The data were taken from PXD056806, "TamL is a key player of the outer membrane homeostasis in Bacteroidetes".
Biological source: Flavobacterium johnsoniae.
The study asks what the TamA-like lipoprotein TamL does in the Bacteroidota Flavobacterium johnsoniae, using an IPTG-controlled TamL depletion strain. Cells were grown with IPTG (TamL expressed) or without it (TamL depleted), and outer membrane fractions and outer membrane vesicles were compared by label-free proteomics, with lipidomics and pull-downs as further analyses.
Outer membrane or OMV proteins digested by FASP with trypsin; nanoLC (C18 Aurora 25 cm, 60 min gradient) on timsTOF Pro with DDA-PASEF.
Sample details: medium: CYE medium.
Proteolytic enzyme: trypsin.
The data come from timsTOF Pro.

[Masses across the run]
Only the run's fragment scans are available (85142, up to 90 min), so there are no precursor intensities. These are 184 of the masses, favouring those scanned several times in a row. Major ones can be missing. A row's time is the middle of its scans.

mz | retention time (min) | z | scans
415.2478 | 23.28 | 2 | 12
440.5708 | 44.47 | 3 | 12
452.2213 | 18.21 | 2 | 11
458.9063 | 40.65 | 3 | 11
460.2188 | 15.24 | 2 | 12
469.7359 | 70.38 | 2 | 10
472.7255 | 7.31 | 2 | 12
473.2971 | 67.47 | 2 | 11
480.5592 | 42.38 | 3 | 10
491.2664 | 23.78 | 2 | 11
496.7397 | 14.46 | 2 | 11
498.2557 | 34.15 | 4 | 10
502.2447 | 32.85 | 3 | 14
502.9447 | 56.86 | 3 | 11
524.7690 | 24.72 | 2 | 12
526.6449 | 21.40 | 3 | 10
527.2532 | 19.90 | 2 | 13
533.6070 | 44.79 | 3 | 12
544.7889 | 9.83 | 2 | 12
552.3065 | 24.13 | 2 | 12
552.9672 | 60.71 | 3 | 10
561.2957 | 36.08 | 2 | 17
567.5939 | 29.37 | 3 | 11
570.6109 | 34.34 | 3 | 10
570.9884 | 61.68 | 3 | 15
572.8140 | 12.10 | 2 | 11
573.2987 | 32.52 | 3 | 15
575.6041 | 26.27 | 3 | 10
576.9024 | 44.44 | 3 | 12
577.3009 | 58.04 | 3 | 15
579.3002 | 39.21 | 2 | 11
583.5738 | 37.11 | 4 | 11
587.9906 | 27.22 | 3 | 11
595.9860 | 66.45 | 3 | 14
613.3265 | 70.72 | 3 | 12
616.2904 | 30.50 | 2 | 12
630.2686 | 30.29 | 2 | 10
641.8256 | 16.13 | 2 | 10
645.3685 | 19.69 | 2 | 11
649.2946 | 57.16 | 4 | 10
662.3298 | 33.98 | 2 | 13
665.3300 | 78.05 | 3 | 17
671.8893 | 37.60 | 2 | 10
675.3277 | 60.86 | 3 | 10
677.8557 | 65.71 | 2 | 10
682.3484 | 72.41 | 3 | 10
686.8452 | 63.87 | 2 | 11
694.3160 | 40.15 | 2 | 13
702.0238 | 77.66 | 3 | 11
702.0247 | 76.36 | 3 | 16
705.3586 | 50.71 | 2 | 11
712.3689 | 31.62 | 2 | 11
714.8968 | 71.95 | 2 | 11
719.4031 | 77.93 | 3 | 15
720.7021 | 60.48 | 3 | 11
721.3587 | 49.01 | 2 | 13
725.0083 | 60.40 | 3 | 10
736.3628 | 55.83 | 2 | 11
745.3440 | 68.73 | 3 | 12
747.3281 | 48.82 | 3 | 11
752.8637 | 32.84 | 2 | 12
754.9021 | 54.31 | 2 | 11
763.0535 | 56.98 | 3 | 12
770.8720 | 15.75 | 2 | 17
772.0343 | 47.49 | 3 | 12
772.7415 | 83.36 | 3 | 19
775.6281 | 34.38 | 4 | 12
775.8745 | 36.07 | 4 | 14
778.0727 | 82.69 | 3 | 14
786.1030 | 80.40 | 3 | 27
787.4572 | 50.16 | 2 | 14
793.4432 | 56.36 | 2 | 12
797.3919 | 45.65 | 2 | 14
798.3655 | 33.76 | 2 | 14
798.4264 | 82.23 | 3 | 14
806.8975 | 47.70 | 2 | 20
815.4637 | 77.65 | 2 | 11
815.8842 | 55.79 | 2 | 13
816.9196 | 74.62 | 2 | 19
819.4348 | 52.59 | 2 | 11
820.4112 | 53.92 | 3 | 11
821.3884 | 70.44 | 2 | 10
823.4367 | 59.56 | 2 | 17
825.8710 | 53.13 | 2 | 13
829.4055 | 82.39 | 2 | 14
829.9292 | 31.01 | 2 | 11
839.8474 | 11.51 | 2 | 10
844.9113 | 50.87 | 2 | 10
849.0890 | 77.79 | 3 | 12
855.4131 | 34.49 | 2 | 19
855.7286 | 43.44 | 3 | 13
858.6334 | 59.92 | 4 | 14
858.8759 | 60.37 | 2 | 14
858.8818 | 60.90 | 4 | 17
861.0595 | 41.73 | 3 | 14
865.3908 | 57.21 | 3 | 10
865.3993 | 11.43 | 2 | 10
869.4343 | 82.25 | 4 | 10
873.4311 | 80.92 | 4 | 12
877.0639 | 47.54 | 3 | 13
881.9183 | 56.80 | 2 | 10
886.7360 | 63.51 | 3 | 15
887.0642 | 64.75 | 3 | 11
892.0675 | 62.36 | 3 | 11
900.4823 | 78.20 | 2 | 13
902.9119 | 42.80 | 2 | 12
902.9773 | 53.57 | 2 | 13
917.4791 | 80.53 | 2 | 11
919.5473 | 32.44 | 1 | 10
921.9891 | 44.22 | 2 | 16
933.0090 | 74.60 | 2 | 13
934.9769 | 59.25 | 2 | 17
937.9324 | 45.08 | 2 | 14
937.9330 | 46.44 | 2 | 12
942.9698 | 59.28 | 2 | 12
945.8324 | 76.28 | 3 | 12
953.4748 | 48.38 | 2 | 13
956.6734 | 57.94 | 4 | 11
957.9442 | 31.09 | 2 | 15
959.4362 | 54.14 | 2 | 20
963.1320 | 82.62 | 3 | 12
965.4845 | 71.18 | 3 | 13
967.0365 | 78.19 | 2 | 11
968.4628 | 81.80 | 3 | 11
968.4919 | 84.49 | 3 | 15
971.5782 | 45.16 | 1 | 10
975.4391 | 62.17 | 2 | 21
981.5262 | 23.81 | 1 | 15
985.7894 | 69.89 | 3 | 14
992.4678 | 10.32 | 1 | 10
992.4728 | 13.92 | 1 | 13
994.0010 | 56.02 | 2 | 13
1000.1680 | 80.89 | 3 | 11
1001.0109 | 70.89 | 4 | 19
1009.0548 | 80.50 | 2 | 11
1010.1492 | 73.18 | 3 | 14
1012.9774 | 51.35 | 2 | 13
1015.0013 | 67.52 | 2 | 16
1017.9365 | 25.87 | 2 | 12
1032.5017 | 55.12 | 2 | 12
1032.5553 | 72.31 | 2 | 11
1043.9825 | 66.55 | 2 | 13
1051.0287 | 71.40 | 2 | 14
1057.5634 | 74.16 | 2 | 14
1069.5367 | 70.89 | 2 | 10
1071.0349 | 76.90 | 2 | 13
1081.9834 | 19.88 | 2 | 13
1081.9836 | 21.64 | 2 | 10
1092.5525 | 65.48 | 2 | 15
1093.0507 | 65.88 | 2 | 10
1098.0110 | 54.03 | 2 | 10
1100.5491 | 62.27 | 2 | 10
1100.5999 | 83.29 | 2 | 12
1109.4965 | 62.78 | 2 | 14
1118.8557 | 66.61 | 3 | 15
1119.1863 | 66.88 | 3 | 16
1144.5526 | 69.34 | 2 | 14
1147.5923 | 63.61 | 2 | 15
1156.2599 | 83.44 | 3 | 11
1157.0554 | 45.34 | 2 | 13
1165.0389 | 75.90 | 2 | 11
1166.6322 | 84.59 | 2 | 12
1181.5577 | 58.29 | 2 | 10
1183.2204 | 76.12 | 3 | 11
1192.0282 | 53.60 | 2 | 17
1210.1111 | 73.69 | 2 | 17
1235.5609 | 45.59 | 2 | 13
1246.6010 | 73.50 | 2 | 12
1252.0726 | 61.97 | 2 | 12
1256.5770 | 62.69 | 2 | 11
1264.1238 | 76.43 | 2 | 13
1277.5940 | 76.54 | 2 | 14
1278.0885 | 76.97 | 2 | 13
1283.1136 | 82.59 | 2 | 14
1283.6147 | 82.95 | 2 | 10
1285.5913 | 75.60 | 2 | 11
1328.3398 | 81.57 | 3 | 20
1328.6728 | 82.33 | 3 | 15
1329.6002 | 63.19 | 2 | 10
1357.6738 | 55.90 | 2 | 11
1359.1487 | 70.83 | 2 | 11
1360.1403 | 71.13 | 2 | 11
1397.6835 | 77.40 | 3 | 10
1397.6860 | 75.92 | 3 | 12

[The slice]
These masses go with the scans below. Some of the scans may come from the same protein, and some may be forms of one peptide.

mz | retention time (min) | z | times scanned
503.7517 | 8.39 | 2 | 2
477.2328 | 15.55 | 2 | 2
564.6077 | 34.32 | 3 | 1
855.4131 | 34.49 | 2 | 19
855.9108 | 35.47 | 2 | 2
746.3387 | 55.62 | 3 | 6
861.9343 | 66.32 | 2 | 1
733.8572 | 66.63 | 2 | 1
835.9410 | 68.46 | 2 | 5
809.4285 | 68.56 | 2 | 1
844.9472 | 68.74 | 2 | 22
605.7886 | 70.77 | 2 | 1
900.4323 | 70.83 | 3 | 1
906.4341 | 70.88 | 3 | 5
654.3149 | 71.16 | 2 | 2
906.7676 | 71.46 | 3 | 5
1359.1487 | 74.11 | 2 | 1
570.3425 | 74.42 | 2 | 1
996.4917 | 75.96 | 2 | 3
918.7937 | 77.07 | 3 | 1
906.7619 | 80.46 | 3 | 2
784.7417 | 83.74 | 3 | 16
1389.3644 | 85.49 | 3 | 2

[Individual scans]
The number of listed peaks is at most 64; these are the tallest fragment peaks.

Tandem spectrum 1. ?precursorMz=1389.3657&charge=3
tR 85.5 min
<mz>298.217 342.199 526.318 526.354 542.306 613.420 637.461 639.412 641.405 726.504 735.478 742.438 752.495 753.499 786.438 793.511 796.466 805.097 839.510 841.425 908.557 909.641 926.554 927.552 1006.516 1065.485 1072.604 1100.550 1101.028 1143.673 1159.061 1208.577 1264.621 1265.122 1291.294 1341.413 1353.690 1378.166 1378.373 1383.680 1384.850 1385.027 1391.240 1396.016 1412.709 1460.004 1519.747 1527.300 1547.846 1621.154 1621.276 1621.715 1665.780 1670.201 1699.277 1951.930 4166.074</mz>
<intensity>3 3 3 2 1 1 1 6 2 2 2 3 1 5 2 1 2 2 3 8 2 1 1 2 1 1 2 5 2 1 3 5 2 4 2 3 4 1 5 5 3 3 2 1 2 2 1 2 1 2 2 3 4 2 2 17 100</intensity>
Peptide: IAIIDILSSYC(+57.02)YNILVDTFGDVPYTEALDIDGHPQPK (strong)
Marked peaks:
- 298.22: b3
- 526.32: b5
- 639.41: b6
- 752.50: b7
- 839.51: b8
- 908.56: b9-18
- 926.55: b9
- 1100.55: y20^2
- 1383.68: parent-17^3
- 1412.71: b12
- 1699.28: y30-17^2
- 1951.93: y18
- 4166.07: parent

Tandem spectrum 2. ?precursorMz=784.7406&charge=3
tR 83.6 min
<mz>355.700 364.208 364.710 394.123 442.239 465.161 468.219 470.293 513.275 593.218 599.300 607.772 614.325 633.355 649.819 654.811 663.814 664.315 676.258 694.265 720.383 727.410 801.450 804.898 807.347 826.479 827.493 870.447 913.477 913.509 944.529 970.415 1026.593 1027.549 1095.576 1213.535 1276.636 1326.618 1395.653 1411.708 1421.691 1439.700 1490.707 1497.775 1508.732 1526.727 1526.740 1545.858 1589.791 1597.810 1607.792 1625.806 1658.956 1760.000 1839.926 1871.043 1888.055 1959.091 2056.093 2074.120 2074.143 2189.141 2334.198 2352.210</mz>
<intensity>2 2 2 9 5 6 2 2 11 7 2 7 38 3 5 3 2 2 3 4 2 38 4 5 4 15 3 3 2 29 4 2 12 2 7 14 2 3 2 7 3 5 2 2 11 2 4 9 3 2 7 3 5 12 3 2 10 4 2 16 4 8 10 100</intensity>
Peptide: YDDAQTIYKDLLSVLTAASHK (very strong)
Marked peaks:
- 364.21: y7^2
- 394.12: b3
- 442.24: y4
- 465.16: b4
- 513.28: y5
- 593.22: b5
- 614.33: y6
- 654.81: b11-18^2
- 663.81: b11^2
- 664.32: b11^2 M+1
- 676.26: b6-18
- 694.27: b6
- 727.41: y7
- 804.90: b14-17^2
- 807.35: b7
- 826.48: y8
- 913.51: y9
- 944.53: y17^2
- 970.42: b8
- 1026.59: y10
- 1213.54: b10
- 1326.62: b11
- 1411.71: a12
- 1421.69: b12-18
- 1439.70: b12
- 1508.73: b13-18
- 1526.74: b13
- 1545.86: y14
- 1597.81: a14
- 1607.79: b14-18
- 1625.81: b14
- 1658.96: y15
- 1760.00: y16
- 1839.93: b16
- 1871.04: y17-17
- 1888.06: y17
- 1959.09: y18
- 2056.09: y19-18
- 2074.12: y19
- 2189.14: y20
- 2352.21: parent

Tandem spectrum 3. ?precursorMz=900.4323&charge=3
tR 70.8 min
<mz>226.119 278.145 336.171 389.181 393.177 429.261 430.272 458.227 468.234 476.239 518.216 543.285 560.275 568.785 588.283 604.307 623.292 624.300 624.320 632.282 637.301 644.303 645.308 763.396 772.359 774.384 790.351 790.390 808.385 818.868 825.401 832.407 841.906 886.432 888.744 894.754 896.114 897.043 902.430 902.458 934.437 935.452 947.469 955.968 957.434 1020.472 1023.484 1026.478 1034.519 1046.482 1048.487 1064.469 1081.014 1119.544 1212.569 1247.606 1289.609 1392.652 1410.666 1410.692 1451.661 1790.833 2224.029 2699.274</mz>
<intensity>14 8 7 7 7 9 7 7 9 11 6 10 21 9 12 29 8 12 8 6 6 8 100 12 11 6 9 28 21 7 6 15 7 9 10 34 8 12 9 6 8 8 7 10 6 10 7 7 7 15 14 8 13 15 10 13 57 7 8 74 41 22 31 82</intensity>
Peptide: LYAQQWTEVQYPQETQYDLT(-18.01)GR (very weak); else LYAQQWTEVQYPQETQYD(-18.01)LTGR (very weak)
Marked peaks (first sequence):
- 226.12: int. PQ
- 389.18: int. QYP
- 393.18: int. TQY
- 458.23: int. TEVQ
- 468.23: y8^2
- 543.29: y5
- 604.31: b5
- 645.31: y11^2
- 790.39: b6
- 894.75: parent-17^3
- 935.45: y8
- 1020.47: b8
- 1046.48: y9-18
- 1048.49: y17^2
- 1119.54: b9
- 1247.61: b10
- 1289.61: y11
- 1392.65: b11-18
- 1410.67: b11
- 1790.83: y15-18
- 2224.03: y18
- 2699.27: parent

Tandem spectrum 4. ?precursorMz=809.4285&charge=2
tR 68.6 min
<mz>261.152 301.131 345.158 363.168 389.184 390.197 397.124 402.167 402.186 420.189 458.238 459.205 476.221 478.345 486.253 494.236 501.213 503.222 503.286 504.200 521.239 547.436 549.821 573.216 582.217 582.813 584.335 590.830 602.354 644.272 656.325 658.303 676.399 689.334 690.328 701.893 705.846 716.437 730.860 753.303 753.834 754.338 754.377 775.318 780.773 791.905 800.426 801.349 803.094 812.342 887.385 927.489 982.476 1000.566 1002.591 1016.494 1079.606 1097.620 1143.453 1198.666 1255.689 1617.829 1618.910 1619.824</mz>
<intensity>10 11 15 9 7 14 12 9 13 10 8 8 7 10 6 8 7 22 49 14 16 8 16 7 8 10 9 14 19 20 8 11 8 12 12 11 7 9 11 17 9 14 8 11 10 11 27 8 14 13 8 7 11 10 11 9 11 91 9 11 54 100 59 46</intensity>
Peptide: NFTGTPDGLIVIENK (very strong)
Marked peaks:
- 261.15: y2
- 345.16: b3-18
- 363.17: b3
- 390.20: y3
- 420.19: b4
- 486.25: y4-17
- 503.22: b5-18
- 503.29: y4
- 504.20: b5-17
- 521.24: b5
- 584.34: y5-18
- 590.83: y11-18^2
- 602.35: y5
- 800.43: parent-18^2
- 1000.57: y9
- 1016.49: b10
- 1079.61: y10-18
- 1097.62: y10
- 1198.67: y11
- 1255.69: y12

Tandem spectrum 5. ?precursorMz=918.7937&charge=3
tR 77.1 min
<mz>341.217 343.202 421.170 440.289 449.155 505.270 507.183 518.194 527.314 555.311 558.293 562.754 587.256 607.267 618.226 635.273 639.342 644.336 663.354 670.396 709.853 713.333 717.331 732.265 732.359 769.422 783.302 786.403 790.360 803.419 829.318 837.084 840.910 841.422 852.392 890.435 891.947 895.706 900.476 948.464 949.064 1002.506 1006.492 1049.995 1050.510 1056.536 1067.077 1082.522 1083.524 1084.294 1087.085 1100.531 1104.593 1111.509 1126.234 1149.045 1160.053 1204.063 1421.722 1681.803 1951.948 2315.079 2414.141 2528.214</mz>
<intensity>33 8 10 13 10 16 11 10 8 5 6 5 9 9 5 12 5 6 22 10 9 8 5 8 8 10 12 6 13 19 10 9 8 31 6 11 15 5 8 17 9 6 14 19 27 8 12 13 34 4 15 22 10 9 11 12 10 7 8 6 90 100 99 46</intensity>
Peptide: NILVDTFGDVPYTEALDIDGHPQPK (strong)
Marked peaks:
- 341.22: b3
- 421.17: int. DTFG
- 440.29: b4
- 527.31: a5
- 555.31: b5
- 639.34: b6-17
- 663.35: y6
- 786.40: b7-17
- 803.42: b7
- 840.91: y15^2
- 890.44: y16^2
- 1006.49: y9
- 1050.00: y19^2
- 1056.54: b10-18
- 1100.53: y20^2
- 1149.05: y21-18^2
- 1951.95: y18
- 2315.08: y21
- 2414.14: y22

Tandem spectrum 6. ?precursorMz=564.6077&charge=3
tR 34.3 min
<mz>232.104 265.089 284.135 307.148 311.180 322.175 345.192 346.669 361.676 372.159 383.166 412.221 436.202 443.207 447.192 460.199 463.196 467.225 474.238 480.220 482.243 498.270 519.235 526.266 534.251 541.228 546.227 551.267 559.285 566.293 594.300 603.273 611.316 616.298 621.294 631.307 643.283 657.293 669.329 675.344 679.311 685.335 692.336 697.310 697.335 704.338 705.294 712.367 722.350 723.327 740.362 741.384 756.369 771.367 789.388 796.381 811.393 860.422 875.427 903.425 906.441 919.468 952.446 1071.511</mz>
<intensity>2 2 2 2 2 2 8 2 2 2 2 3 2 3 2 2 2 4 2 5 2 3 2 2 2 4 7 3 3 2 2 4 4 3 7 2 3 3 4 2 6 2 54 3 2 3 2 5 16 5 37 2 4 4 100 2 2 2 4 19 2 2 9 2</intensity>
Peptide: AKYFTEYPAGS(-18.01)GQYK (very weak)
Marked peaks:
- 345.19: b3-18
- 346.67: y7^2
- 361.68: b6-18^2
- 443.21: b7-18^2
- 480.22: int. PAGS(-18.01)GQ
- 541.23: int. YFTE
- 594.30: b5-17
- 611.32: b5
- 621.29: y6
- 692.34: y7
- 712.37: a6
- 722.35: b6-18
- 723.33: b6-17
- 740.36: b6
- 771.37: y8-18
- 789.39: y8
- 875.43: a7
- 903.43: b7
- 952.45: y9
- 1071.51: b9

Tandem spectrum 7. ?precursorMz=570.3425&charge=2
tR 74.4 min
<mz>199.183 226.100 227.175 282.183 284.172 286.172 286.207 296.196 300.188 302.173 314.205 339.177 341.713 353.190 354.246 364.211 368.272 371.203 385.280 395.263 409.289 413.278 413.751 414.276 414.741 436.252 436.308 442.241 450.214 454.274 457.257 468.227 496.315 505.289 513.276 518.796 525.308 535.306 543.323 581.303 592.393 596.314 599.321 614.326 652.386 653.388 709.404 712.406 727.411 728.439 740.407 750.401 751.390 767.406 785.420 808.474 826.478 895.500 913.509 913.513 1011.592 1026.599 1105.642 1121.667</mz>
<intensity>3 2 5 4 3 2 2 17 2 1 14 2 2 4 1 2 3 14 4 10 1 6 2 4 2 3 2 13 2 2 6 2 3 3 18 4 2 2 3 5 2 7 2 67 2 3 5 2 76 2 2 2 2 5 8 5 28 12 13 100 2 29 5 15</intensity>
Relative to scan 2, this peptide measures about 1212.53 Da lighter. The peaks in common include scan 2's y4, y5, y6, y7, y7^2, y8, y9 and y10. Shifted by that mass: that scan's b12 to 227.18 (b2 here), b13 to 314.21 (b3 here), b14 to 413.28 (b4 here).
Peptide: LLSVLTAASHK (very strong)
Marked peaks:
- 199.18: a2
- 227.18: b2
- 284.17: y2
- 296.20: b3-18
- 314.21: b3
- 353.19: y3-18
- 364.21: y7^2
- 371.20: y3
- 385.28: a4
- 395.26: b4-18
- 413.28: b4
- 442.24: y4
- 457.26: y9^2
- 505.29: y10-17^2
- 513.28: y5
- 596.31: y6-18
- 614.33: y6
- 709.40: y7-18
- 727.41: y7
- 808.47: y8-18
- 826.48: y8
- 895.50: y9-18
- 913.51: y9
- 1026.60: y10

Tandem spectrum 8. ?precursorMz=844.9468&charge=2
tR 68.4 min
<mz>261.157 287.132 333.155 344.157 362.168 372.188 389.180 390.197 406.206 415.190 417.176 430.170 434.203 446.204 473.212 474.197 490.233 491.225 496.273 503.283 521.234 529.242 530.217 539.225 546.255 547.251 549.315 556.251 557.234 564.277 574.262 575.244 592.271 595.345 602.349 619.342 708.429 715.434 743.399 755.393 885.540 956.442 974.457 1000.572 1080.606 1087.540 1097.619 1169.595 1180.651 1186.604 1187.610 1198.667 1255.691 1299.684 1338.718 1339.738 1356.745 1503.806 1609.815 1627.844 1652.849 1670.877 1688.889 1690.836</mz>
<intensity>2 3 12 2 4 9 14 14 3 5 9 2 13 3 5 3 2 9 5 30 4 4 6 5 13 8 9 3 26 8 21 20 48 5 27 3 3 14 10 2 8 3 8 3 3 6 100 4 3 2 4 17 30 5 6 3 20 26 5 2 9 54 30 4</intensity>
Relative to scan 4, the neutral mass is about 71.04 Da heavier. Recurring here: scan 4's y2, y3, y4, y5, y9, y10, y11 and y12. Shifted by that mass: scan 4's b3 to 434.20 (b4 here), b4 to 491.23 (b5 here), b5 to 592.27 (b6 here), b10 to 1087.54 (b11 here).
Peptide: ANFTGTPDGLIVIENK (very strong)
Marked peaks:
- 261.16: y2
- 333.16: b3
- 372.19: y3-18
- 390.20: y3
- 406.21: a4
- 417.18: b4-17
- 434.20: b4
- 473.21: b5-18
- 474.20: b5-17
- 491.23: b5
- 496.27: int. PDGLI
- 503.28: y4
- 549.32: y10^2
- 564.28: a6
- 574.26: b6-18
- 575.24: b6-17
- 592.27: b6
- 595.35: int. PDGLIV
- 602.35: y5
- 619.34: y12-18^2
- 715.43: y6
- 743.40: y14-18^2
- 885.54: y8
- 956.44: b10-18
- 974.46: b10
- 1000.57: y9
- 1087.54: b11
- 1097.62: y10
- 1169.60: b12-17
- 1180.65: y11-18
- 1186.60: b12
- 1198.67: y11
- 1255.69: y12
- 1299.68: b13
- 1338.72: y13-18
- 1356.75: y13
- 1503.81: y14
- 1688.89: parent

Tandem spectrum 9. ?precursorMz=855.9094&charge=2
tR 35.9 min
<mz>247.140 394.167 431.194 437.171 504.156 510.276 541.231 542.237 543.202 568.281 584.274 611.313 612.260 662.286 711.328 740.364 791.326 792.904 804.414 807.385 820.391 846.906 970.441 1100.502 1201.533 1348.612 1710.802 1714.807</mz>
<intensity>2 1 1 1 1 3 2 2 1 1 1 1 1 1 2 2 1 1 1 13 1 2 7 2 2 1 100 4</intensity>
Peptide: AKYFTEYPAGSGQ(+0.98)YK (moderate)
Marked peaks:
- 510.28: b4
- 542.24: y10-17^2
- 611.31: b5
- 711.33: y7
- 740.36: b6
- 820.39: y14^2
- 846.91: parent-18^2
- 1100.50: y10
- 1201.53: y11
- 1348.61: y12
- 1710.80: parent

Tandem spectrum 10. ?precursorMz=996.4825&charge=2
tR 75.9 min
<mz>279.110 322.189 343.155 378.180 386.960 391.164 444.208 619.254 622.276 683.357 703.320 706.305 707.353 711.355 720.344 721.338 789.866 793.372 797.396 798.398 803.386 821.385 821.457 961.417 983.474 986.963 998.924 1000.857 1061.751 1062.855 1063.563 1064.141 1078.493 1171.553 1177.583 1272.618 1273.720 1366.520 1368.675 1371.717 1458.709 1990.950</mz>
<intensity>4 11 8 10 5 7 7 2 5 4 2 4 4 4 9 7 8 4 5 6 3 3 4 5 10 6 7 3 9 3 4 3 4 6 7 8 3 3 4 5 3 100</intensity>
Peptide: FMVDQVTSTSVNFN(+0.98)VFR (moderate)
Marked peaks:
- 322.19: y2
- 378.18: b3
- 444.21: int. DQVT
- 683.36: y5
- 703.32: b6-17
- 720.34: b6
- 797.40: y6
- 803.39: b7-18
- 821.39: b7
- 1078.49: b10-18
- 1171.55: y10
- 1272.62: y11
- 1371.72: y12

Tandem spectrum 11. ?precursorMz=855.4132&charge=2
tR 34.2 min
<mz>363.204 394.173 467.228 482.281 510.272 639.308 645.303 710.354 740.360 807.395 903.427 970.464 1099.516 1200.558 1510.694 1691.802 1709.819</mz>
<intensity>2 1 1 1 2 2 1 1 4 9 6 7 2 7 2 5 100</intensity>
Peptide: AKYFTEYPAGSGQYK (very strong)
Marked peaks:
- 363.20: b3
- 482.28: a4
- 510.27: b4
- 639.31: y6
- 710.35: y7
- 740.36: b6
- 807.40: y8
- 903.43: b7
- 970.46: y9
- 1099.52: y10
- 1200.56: y11
- 1510.69: y13
- 1709.82: parent

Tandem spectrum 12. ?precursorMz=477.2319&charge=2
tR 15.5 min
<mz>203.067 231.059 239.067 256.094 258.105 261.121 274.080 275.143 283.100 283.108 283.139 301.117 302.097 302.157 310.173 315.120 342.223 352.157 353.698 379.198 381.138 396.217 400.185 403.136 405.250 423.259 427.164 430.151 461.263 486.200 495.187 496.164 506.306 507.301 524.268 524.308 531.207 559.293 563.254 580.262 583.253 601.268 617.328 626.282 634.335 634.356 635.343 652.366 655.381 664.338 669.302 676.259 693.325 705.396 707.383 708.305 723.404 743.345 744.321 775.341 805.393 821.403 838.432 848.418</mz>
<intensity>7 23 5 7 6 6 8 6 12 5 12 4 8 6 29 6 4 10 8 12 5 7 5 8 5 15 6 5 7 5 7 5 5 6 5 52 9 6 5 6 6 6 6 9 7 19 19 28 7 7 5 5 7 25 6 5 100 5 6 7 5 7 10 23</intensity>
Peptide: DDAQTIYK (very strong)
Marked peaks:
- 203.07: a2
- 231.06: b2
- 302.10: b3
- 310.17: y2
- 353.70: y6-17^2
- 405.25: y3-18
- 423.26: y3
- 430.15: b4
- 506.31: y4-18
- 524.31: y4
- 531.21: b5
- 626.28: b6-18
- 634.36: y5-18
- 635.34: y5-17
- 652.37: y5
- 705.40: y6-18
- 723.40: y6
- 821.40: y7-17
- 838.43: y7

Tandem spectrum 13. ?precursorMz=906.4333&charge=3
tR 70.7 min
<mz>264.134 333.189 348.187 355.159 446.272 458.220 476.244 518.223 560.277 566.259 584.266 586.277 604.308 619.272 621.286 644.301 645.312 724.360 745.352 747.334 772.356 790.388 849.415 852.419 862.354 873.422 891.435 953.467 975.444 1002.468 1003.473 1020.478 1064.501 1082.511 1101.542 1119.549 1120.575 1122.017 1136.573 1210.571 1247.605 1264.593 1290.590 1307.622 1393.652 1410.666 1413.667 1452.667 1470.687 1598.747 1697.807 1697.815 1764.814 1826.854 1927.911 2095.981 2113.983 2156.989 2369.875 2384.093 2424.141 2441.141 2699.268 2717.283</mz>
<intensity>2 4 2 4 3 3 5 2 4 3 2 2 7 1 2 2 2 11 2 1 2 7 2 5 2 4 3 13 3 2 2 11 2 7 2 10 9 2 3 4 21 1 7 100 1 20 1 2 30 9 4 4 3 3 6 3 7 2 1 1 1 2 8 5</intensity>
Peptide: LYAQQWTEVQYPQETQYDLTGR (very strong)
Marked peaks:
- 333.19: y3
- 355.16: int. PQE
- 446.27: y4
- 518.22: int. YPQE
- 584.27: int. PQETQ
- 604.31: b5
- 645.31: y11-18^2
- 724.36: y6
- 747.33: int. PQETQY
- 790.39: b6
- 849.42: y14^2
- 852.42: y7
- 873.42: b7-18
- 891.44: b7
- 953.47: y8
- 1002.47: b8-18
- 1003.47: b8-18 M+1
- 1020.48: b8
- 1064.50: y9-18
- 1082.51: y9
- 1101.54: b9-18
- 1119.55: b9
- 1210.57: y10
- 1247.61: b10
- 1290.59: y11-17
- 1307.62: y11
- 1393.65: b11-17
- 1410.67: b11
- 1452.67: y12-18
- 1470.69: y12
- 1598.75: y13
- 1697.82: y14
- 1764.81: b14
- 1826.85: y15
- 1927.91: y16
- 2095.98: y17-18
- 2113.98: y17
- 2156.99: b17
- 2441.14: y20
- 2717.28: parent

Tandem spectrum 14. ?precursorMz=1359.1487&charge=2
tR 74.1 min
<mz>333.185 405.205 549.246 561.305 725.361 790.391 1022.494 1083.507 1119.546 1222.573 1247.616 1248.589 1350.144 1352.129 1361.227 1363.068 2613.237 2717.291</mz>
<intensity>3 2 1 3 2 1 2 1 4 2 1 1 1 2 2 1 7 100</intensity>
Same neutral mass as scan 13, at another charge, but 3 min later. Recurring here: scan 13's b6, b9, b10 and y3.
Peptide: LYAQQWTEVQYPQETQYDLTGR (weak)
Marked peaks:
- 333.19: y3
- 561.31: y5
- 790.39: b6
- 1119.55: b9
- 1247.62: b10
- 1350.14: parent-18^2
- 2717.29: parent

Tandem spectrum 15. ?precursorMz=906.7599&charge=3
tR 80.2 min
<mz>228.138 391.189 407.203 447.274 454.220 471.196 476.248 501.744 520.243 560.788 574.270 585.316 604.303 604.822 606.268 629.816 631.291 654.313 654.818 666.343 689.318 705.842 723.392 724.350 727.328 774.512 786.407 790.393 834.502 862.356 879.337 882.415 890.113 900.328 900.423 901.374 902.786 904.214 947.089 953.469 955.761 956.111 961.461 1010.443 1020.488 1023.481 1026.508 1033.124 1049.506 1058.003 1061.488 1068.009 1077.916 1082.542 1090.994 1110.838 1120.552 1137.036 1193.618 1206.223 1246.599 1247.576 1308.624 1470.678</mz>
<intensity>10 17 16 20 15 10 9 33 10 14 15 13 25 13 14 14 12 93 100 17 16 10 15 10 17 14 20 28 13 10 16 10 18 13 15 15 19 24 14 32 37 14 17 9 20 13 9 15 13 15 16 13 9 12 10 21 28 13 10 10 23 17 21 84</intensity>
Peptide: none found

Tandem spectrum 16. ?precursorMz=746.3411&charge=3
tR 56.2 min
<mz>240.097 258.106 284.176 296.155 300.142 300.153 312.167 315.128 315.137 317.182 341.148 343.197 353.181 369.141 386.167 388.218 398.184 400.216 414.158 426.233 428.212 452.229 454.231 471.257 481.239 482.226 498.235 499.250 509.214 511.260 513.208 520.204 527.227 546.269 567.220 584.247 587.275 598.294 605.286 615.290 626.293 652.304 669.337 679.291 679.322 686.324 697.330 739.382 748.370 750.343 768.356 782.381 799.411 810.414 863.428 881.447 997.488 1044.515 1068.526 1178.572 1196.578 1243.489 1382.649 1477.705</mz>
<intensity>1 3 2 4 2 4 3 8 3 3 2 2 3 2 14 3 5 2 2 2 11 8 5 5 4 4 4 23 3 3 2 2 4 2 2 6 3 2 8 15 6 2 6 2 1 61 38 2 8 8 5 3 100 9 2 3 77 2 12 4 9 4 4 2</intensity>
Peptide: LDHSEGS(-18.01)FDSADLIYGGDTQK (very weak); else LDHS(-18.01)EGSFDSADLIYGGDTQK (very weak); else LD(-18.01)HSEGSFDSADLIYGGDTQK (very weak); else LDHSE(-18.01)GSFDSADLIYGGDTQK (very weak)
Marked peaks (first sequence):
- 520.20: b10-18^2
- 546.27: y10-18^2
- 587.28: y6-18
- 605.29: y6
- 750.34: y7-18
- 768.36: y7
- 863.43: y8-18
- 881.45: y8
- 1243.49: b12
- 1382.65: y13

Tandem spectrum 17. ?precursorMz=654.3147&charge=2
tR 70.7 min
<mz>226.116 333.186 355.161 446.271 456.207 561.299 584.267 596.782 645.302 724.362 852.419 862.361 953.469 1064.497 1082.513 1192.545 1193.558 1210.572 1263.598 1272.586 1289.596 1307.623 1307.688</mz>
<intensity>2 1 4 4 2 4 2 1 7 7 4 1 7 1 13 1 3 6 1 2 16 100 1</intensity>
Compared with scan 13, the neutral mass is about 1409.66 Da lighter. Shared peaks include that scan's y3, y4, y6, y7, y8, y9 and y10. Moved by the same mass: scan 13's b14 to 355.16 (b3 here).
Peptide: PQETQYDLTGR (very strong)
Marked peaks:
- 226.12: b2
- 333.19: y3
- 355.16: b3
- 446.27: y4
- 456.21: b4
- 561.30: y5
- 584.27: b5
- 596.78: y10-18^2
- 645.30: parent-18^2
- 724.36: y6
- 852.42: y7
- 862.36: b7
- 953.47: y8
- 1064.50: y9-18
- 1082.51: y9
- 1192.55: y10-18
- 1210.57: y10
- 1307.62: parent

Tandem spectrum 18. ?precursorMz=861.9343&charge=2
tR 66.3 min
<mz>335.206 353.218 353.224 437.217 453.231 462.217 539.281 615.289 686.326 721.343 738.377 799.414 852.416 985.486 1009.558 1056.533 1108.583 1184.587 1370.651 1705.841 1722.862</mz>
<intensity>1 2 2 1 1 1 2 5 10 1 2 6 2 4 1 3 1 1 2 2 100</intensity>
Peptide: (-17.03)-QKIGEQAWIAYYNR (very strong)
Marked peaks:
- 335.21: b3-18
- 353.22: b3
- 539.28: b5
- 615.29: y4
- 686.33: y5
- 721.34: b7-17
- 738.38: b7
- 799.41: y6
- 985.49: y7
- 1056.53: y8
- 1108.58: b10
- 1184.59: y9
- 1370.65: y11
- 1722.86: parent

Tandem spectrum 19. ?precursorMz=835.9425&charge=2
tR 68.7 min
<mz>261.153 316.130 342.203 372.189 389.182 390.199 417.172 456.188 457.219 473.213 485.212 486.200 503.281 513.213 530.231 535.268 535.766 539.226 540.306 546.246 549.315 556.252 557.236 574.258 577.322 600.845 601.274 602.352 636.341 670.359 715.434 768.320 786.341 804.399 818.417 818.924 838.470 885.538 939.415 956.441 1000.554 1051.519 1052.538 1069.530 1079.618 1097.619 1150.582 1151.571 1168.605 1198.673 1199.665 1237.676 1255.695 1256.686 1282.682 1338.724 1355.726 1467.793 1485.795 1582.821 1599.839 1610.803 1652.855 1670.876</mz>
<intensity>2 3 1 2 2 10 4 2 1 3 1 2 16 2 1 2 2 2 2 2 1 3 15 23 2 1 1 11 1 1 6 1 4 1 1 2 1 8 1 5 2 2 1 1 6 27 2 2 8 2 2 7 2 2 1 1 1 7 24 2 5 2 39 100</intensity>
Compared with scan 8, this peptide measures about 18.01 Da lighter. The peaks in common include scan 8's y5, y6, y8, y9, y10, y10^2, y11 and y12. Shifted by that mass: scan 8's b5 to 473.21, b6 to 574.26, b10 to 956.44, b11 to 1069.53, b12 to 1168.61.
Peptide: ANFT(-18.01)GTPDGLIVIENK (strong)
Marked peaks:
- 261.15: y2
- 316.13: b3-17
- 342.20: int. VIE
- 372.19: y3-18
- 389.18: int. FT(-18.01)GT
- 390.20: y3
- 456.19: b5-17
- 473.21: b5
- 503.28: y4
- 540.31: y10-18^2
- 549.32: y10^2
- 556.25: b6-18
- 557.24: b6-17
- 574.26: b6
- 602.35: y5
- 715.43: y6
- 768.32: b8-18
- 786.34: b8
- 885.54: y8
- 939.42: b10-17
- 956.44: b10
- 1000.55: y9
- 1051.52: b11-18
- 1069.53: b11
- 1079.62: y10-18
- 1097.62: y10
- 1150.58: b12-18
- 1151.57: b12-17
- 1168.61: b12
- 1198.67: y11
- 1237.68: y12-18
- 1255.70: y12
- 1338.72: y13
- 1467.79: y14-18
- 1485.80: y14
- 1582.82: y15-17
- 1599.84: y15
- 1670.88: parent

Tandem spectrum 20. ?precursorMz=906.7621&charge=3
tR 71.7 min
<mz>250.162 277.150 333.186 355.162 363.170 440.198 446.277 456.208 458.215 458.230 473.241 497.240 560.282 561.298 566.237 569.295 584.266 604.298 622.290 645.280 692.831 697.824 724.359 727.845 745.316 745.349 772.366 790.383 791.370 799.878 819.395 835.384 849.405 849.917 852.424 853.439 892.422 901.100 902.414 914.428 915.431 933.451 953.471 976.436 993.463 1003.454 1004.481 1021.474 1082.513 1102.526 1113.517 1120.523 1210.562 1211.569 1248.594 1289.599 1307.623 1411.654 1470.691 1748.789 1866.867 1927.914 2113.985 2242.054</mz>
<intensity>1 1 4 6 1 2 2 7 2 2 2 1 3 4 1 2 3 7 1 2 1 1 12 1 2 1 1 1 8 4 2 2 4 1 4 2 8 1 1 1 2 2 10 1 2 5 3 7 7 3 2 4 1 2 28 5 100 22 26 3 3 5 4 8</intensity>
Compared with scan 13, the neutral mass is about 0.99 Da heavier. The peaks in common include that scan's y8, y9, y10, y11, y12, y14^2, y16 and y17. Shifted by that mass: that scan's b6 to 791.37, b7 to 892.42, b8 to 1021.47, b9 to 1120.52, b10 to 1248.59.
Peptide: LYAQ(+0.98)QWTEVQYPQETQYDLTGR (weak); else LYAQQ(+0.98)WTEVQYPQETQYDLTGR (very weak)
Marked peaks (first sequence):
- 277.15: b2
- 333.19: y3
- 355.16: int. PQE
- 446.28: y4
- 456.21: int. PQET
- 561.30: y5
- 584.27: int. PQETQ
- 724.36: y6
- 791.37: b6
- 799.88: y13^2
- 835.38: y7-17
- 849.41: y14^2
- 852.42: y7
- 892.42: b7
- 901.10: parent-17^3
- 953.47: y8
- 993.46: a8
- 1003.45: b8-18
- 1021.47: b8
- 1082.51: y9
- 1102.53: b9-18
- 1120.52: b9
- 1210.56: y10
- 1248.59: b10
- 1289.60: y11-18
- 1307.62: y11
- 1411.65: b11
- 1470.69: y12
- 1748.79: b14-17
- 1866.87: b15
- 1927.91: y16
- 2113.99: y17
- 2242.05: y18

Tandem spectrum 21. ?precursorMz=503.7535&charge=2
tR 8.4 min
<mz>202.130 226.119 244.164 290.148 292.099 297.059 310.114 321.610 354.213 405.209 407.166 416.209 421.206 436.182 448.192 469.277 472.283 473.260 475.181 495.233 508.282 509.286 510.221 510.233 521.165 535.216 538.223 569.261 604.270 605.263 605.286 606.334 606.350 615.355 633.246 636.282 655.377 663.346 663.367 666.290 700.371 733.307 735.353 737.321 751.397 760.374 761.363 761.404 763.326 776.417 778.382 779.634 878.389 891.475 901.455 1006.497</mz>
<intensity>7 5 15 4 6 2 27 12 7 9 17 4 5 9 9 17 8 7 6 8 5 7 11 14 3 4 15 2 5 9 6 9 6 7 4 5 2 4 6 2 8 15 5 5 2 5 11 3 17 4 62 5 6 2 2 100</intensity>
Peptide: DIDGHPQPK (very strong)
Marked peaks:
- 244.16: y2
- 310.11: int. DGH
- 354.21: y3-18
- 407.17: int. DGHP
- 469.28: y4
- 495.23: parent-17^2
- 510.23: a5
- 538.22: b5
- 606.33: y5
- 663.37: y6
- 760.37: y7-18
- 761.36: y7-17
- 763.33: b7
- 778.38: y7
- 891.48: y8
- 1006.50: parent

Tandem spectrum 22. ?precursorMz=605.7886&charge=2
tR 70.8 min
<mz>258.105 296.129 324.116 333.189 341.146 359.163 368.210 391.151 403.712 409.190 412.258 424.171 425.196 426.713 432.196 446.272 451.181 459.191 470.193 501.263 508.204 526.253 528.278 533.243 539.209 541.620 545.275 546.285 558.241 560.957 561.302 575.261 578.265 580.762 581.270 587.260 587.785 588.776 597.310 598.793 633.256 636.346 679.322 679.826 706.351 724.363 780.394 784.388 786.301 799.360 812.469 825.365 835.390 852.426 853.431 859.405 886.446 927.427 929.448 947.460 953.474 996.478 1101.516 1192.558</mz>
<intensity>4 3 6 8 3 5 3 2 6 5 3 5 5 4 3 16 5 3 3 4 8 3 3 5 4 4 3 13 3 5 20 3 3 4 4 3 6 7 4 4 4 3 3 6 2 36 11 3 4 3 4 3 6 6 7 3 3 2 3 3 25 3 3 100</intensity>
Compared with scan 17, the neutral mass is about 97.05 Da lighter. Shared peaks include scan 17's y3, y4, y5, y6, y7 and y8. Moved by the same mass: that scan's b3 to 258.11 (b2 here), b4 to 359.16 (b3 here).
Peptide: QETQYDLTGR (very strong)
Marked peaks:
- 258.11: b2
- 333.19: y3
- 341.15: b3-18
- 359.16: b3
- 426.71: y7^2
- 446.27: y4
- 470.19: b4-17
- 508.20: int. TQYD
- 533.24: y9-17^2
- 561.30: y5
- 633.26: b5-17
- 706.35: y6-18
- 724.36: y6
- 835.39: y7-17
- 852.43: y7
- 953.47: y8

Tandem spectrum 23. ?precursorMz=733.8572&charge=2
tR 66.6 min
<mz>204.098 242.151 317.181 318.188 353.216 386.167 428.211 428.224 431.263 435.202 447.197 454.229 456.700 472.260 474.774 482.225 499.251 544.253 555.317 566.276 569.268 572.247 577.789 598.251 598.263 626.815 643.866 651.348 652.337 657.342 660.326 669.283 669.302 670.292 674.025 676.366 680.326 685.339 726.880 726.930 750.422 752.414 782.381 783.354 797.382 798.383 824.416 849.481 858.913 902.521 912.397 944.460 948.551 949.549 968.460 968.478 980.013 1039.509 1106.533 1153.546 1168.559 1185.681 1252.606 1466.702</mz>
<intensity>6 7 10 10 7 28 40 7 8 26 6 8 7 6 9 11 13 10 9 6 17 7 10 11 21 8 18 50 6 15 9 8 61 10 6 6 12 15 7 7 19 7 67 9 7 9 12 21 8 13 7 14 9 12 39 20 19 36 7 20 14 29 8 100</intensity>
Peptide: IGEQAWIAYYN(-17.03)R (moderate)
Marked peaks:
- 386.17: int. GEQA
- 428.21: b4
- 435.20: y3
- 482.23: b5-17
- 499.25: b5
- 598.26: y4
- 669.30: y5
- 685.34: b6
- 782.38: y6
- 968.46: y7
- 1039.51: y8
- 1466.70: parent

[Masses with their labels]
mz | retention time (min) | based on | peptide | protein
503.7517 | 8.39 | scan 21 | DIDGHPQPK | RagB/SusD domain protein (A5FMX2)
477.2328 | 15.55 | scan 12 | DDAQTIYK | RagB/SusD domain protein (A5FMX2)
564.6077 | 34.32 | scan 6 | AKYFTEYPAGS(-18.01)GQYK (only a guess) | RagB/SusD domain protein (A5FMX2), if the peptide is right
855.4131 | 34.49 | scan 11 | AKYFTEYPAGSGQYK | RagB/SusD domain protein (A5FMX2)
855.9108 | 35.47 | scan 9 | AKYFTEYPAGSGQ(+0.98)YK (uncertain) | RagB/SusD domain protein (A5FMX2), if the peptide is right
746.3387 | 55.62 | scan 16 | LDHSEGS(-18.01)FDSADLIYGGDTQK (only a guess) | RagB/SusD domain protein (A5FMX2), if the peptide is right
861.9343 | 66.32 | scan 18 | (-17.03)-QKIGEQAWIAYYNR | RagB/SusD domain protein (A5FMX2)
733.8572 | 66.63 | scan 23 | IGEQAWIAYYN(-17.03)R (uncertain) | RagB/SusD domain protein (A5FMX2), if the peptide is right
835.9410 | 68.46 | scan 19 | ANFT(-18.01)GTPDGLIVIENK | RagB/SusD domain protein (A5FMX2)
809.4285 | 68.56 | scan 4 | NFTGTPDGLIVIENK | RagB/SusD domain protein (A5FMX2)
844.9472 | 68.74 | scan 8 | ANFTGTPDGLIVIENK | RagB/SusD domain protein (A5FMX2)
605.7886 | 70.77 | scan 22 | QETQYDLTGR | RagB/SusD domain protein (A5FMX2)
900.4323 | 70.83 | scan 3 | LYAQQWTEVQYPQETQYDLT(-18.01)GR (only a guess) | RagB/SusD domain protein (A5FMX2), if the peptide is right
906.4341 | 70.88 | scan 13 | LYAQQWTEVQYPQETQYDLTGR | RagB/SusD domain protein (A5FMX2)
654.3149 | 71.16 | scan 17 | PQETQYDLTGR | RagB/SusD domain protein (A5FMX2)
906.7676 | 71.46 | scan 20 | LYAQ(+0.98)QWTEVQYPQETQYDLTGR (site uncertain) | RagB/SusD domain protein (A5FMX2)
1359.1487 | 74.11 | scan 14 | LYAQQWTEVQYPQETQYDLTGR (uncertain) | RagB/SusD domain protein (A5FMX2), if the peptide is right
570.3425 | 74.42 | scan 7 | LLSVLTAASHK | RagB/SusD domain protein (A5FMX2)
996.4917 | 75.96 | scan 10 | FMVDQVTSTSVNFN(+0.98)VFR (uncertain) | RagB/SusD domain protein (A5FMX2), if the peptide is right
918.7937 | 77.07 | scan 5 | NILVDTFGDVPYTEALDIDGHPQPK | RagB/SusD domain protein (A5FMX2)
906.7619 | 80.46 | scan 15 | not assigned | -
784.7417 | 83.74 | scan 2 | YDDAQTIYKDLLSVLTAASHK | RagB/SusD domain protein (A5FMX2)
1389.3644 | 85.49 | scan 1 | IAIIDILSSYC(+57.02)YNILVDTFGDVPYTEALDIDGHPQPK | RagB/SusD domain protein (A5FMX2)

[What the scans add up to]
- Scans 1, 2, 4, 5, 7, 8, 11, 12, 13, 17, 18, 19, 20, 21 and 22: 13 peptides of RagB/SusD domain protein (Fjoh_0404, A5FMX2). These scans cover residues 64-85, 115-188, 298-312 and 407-420 of its 488 residues. Scans 3, 6, 9, 10, 14, 16 and 23 may belong here too.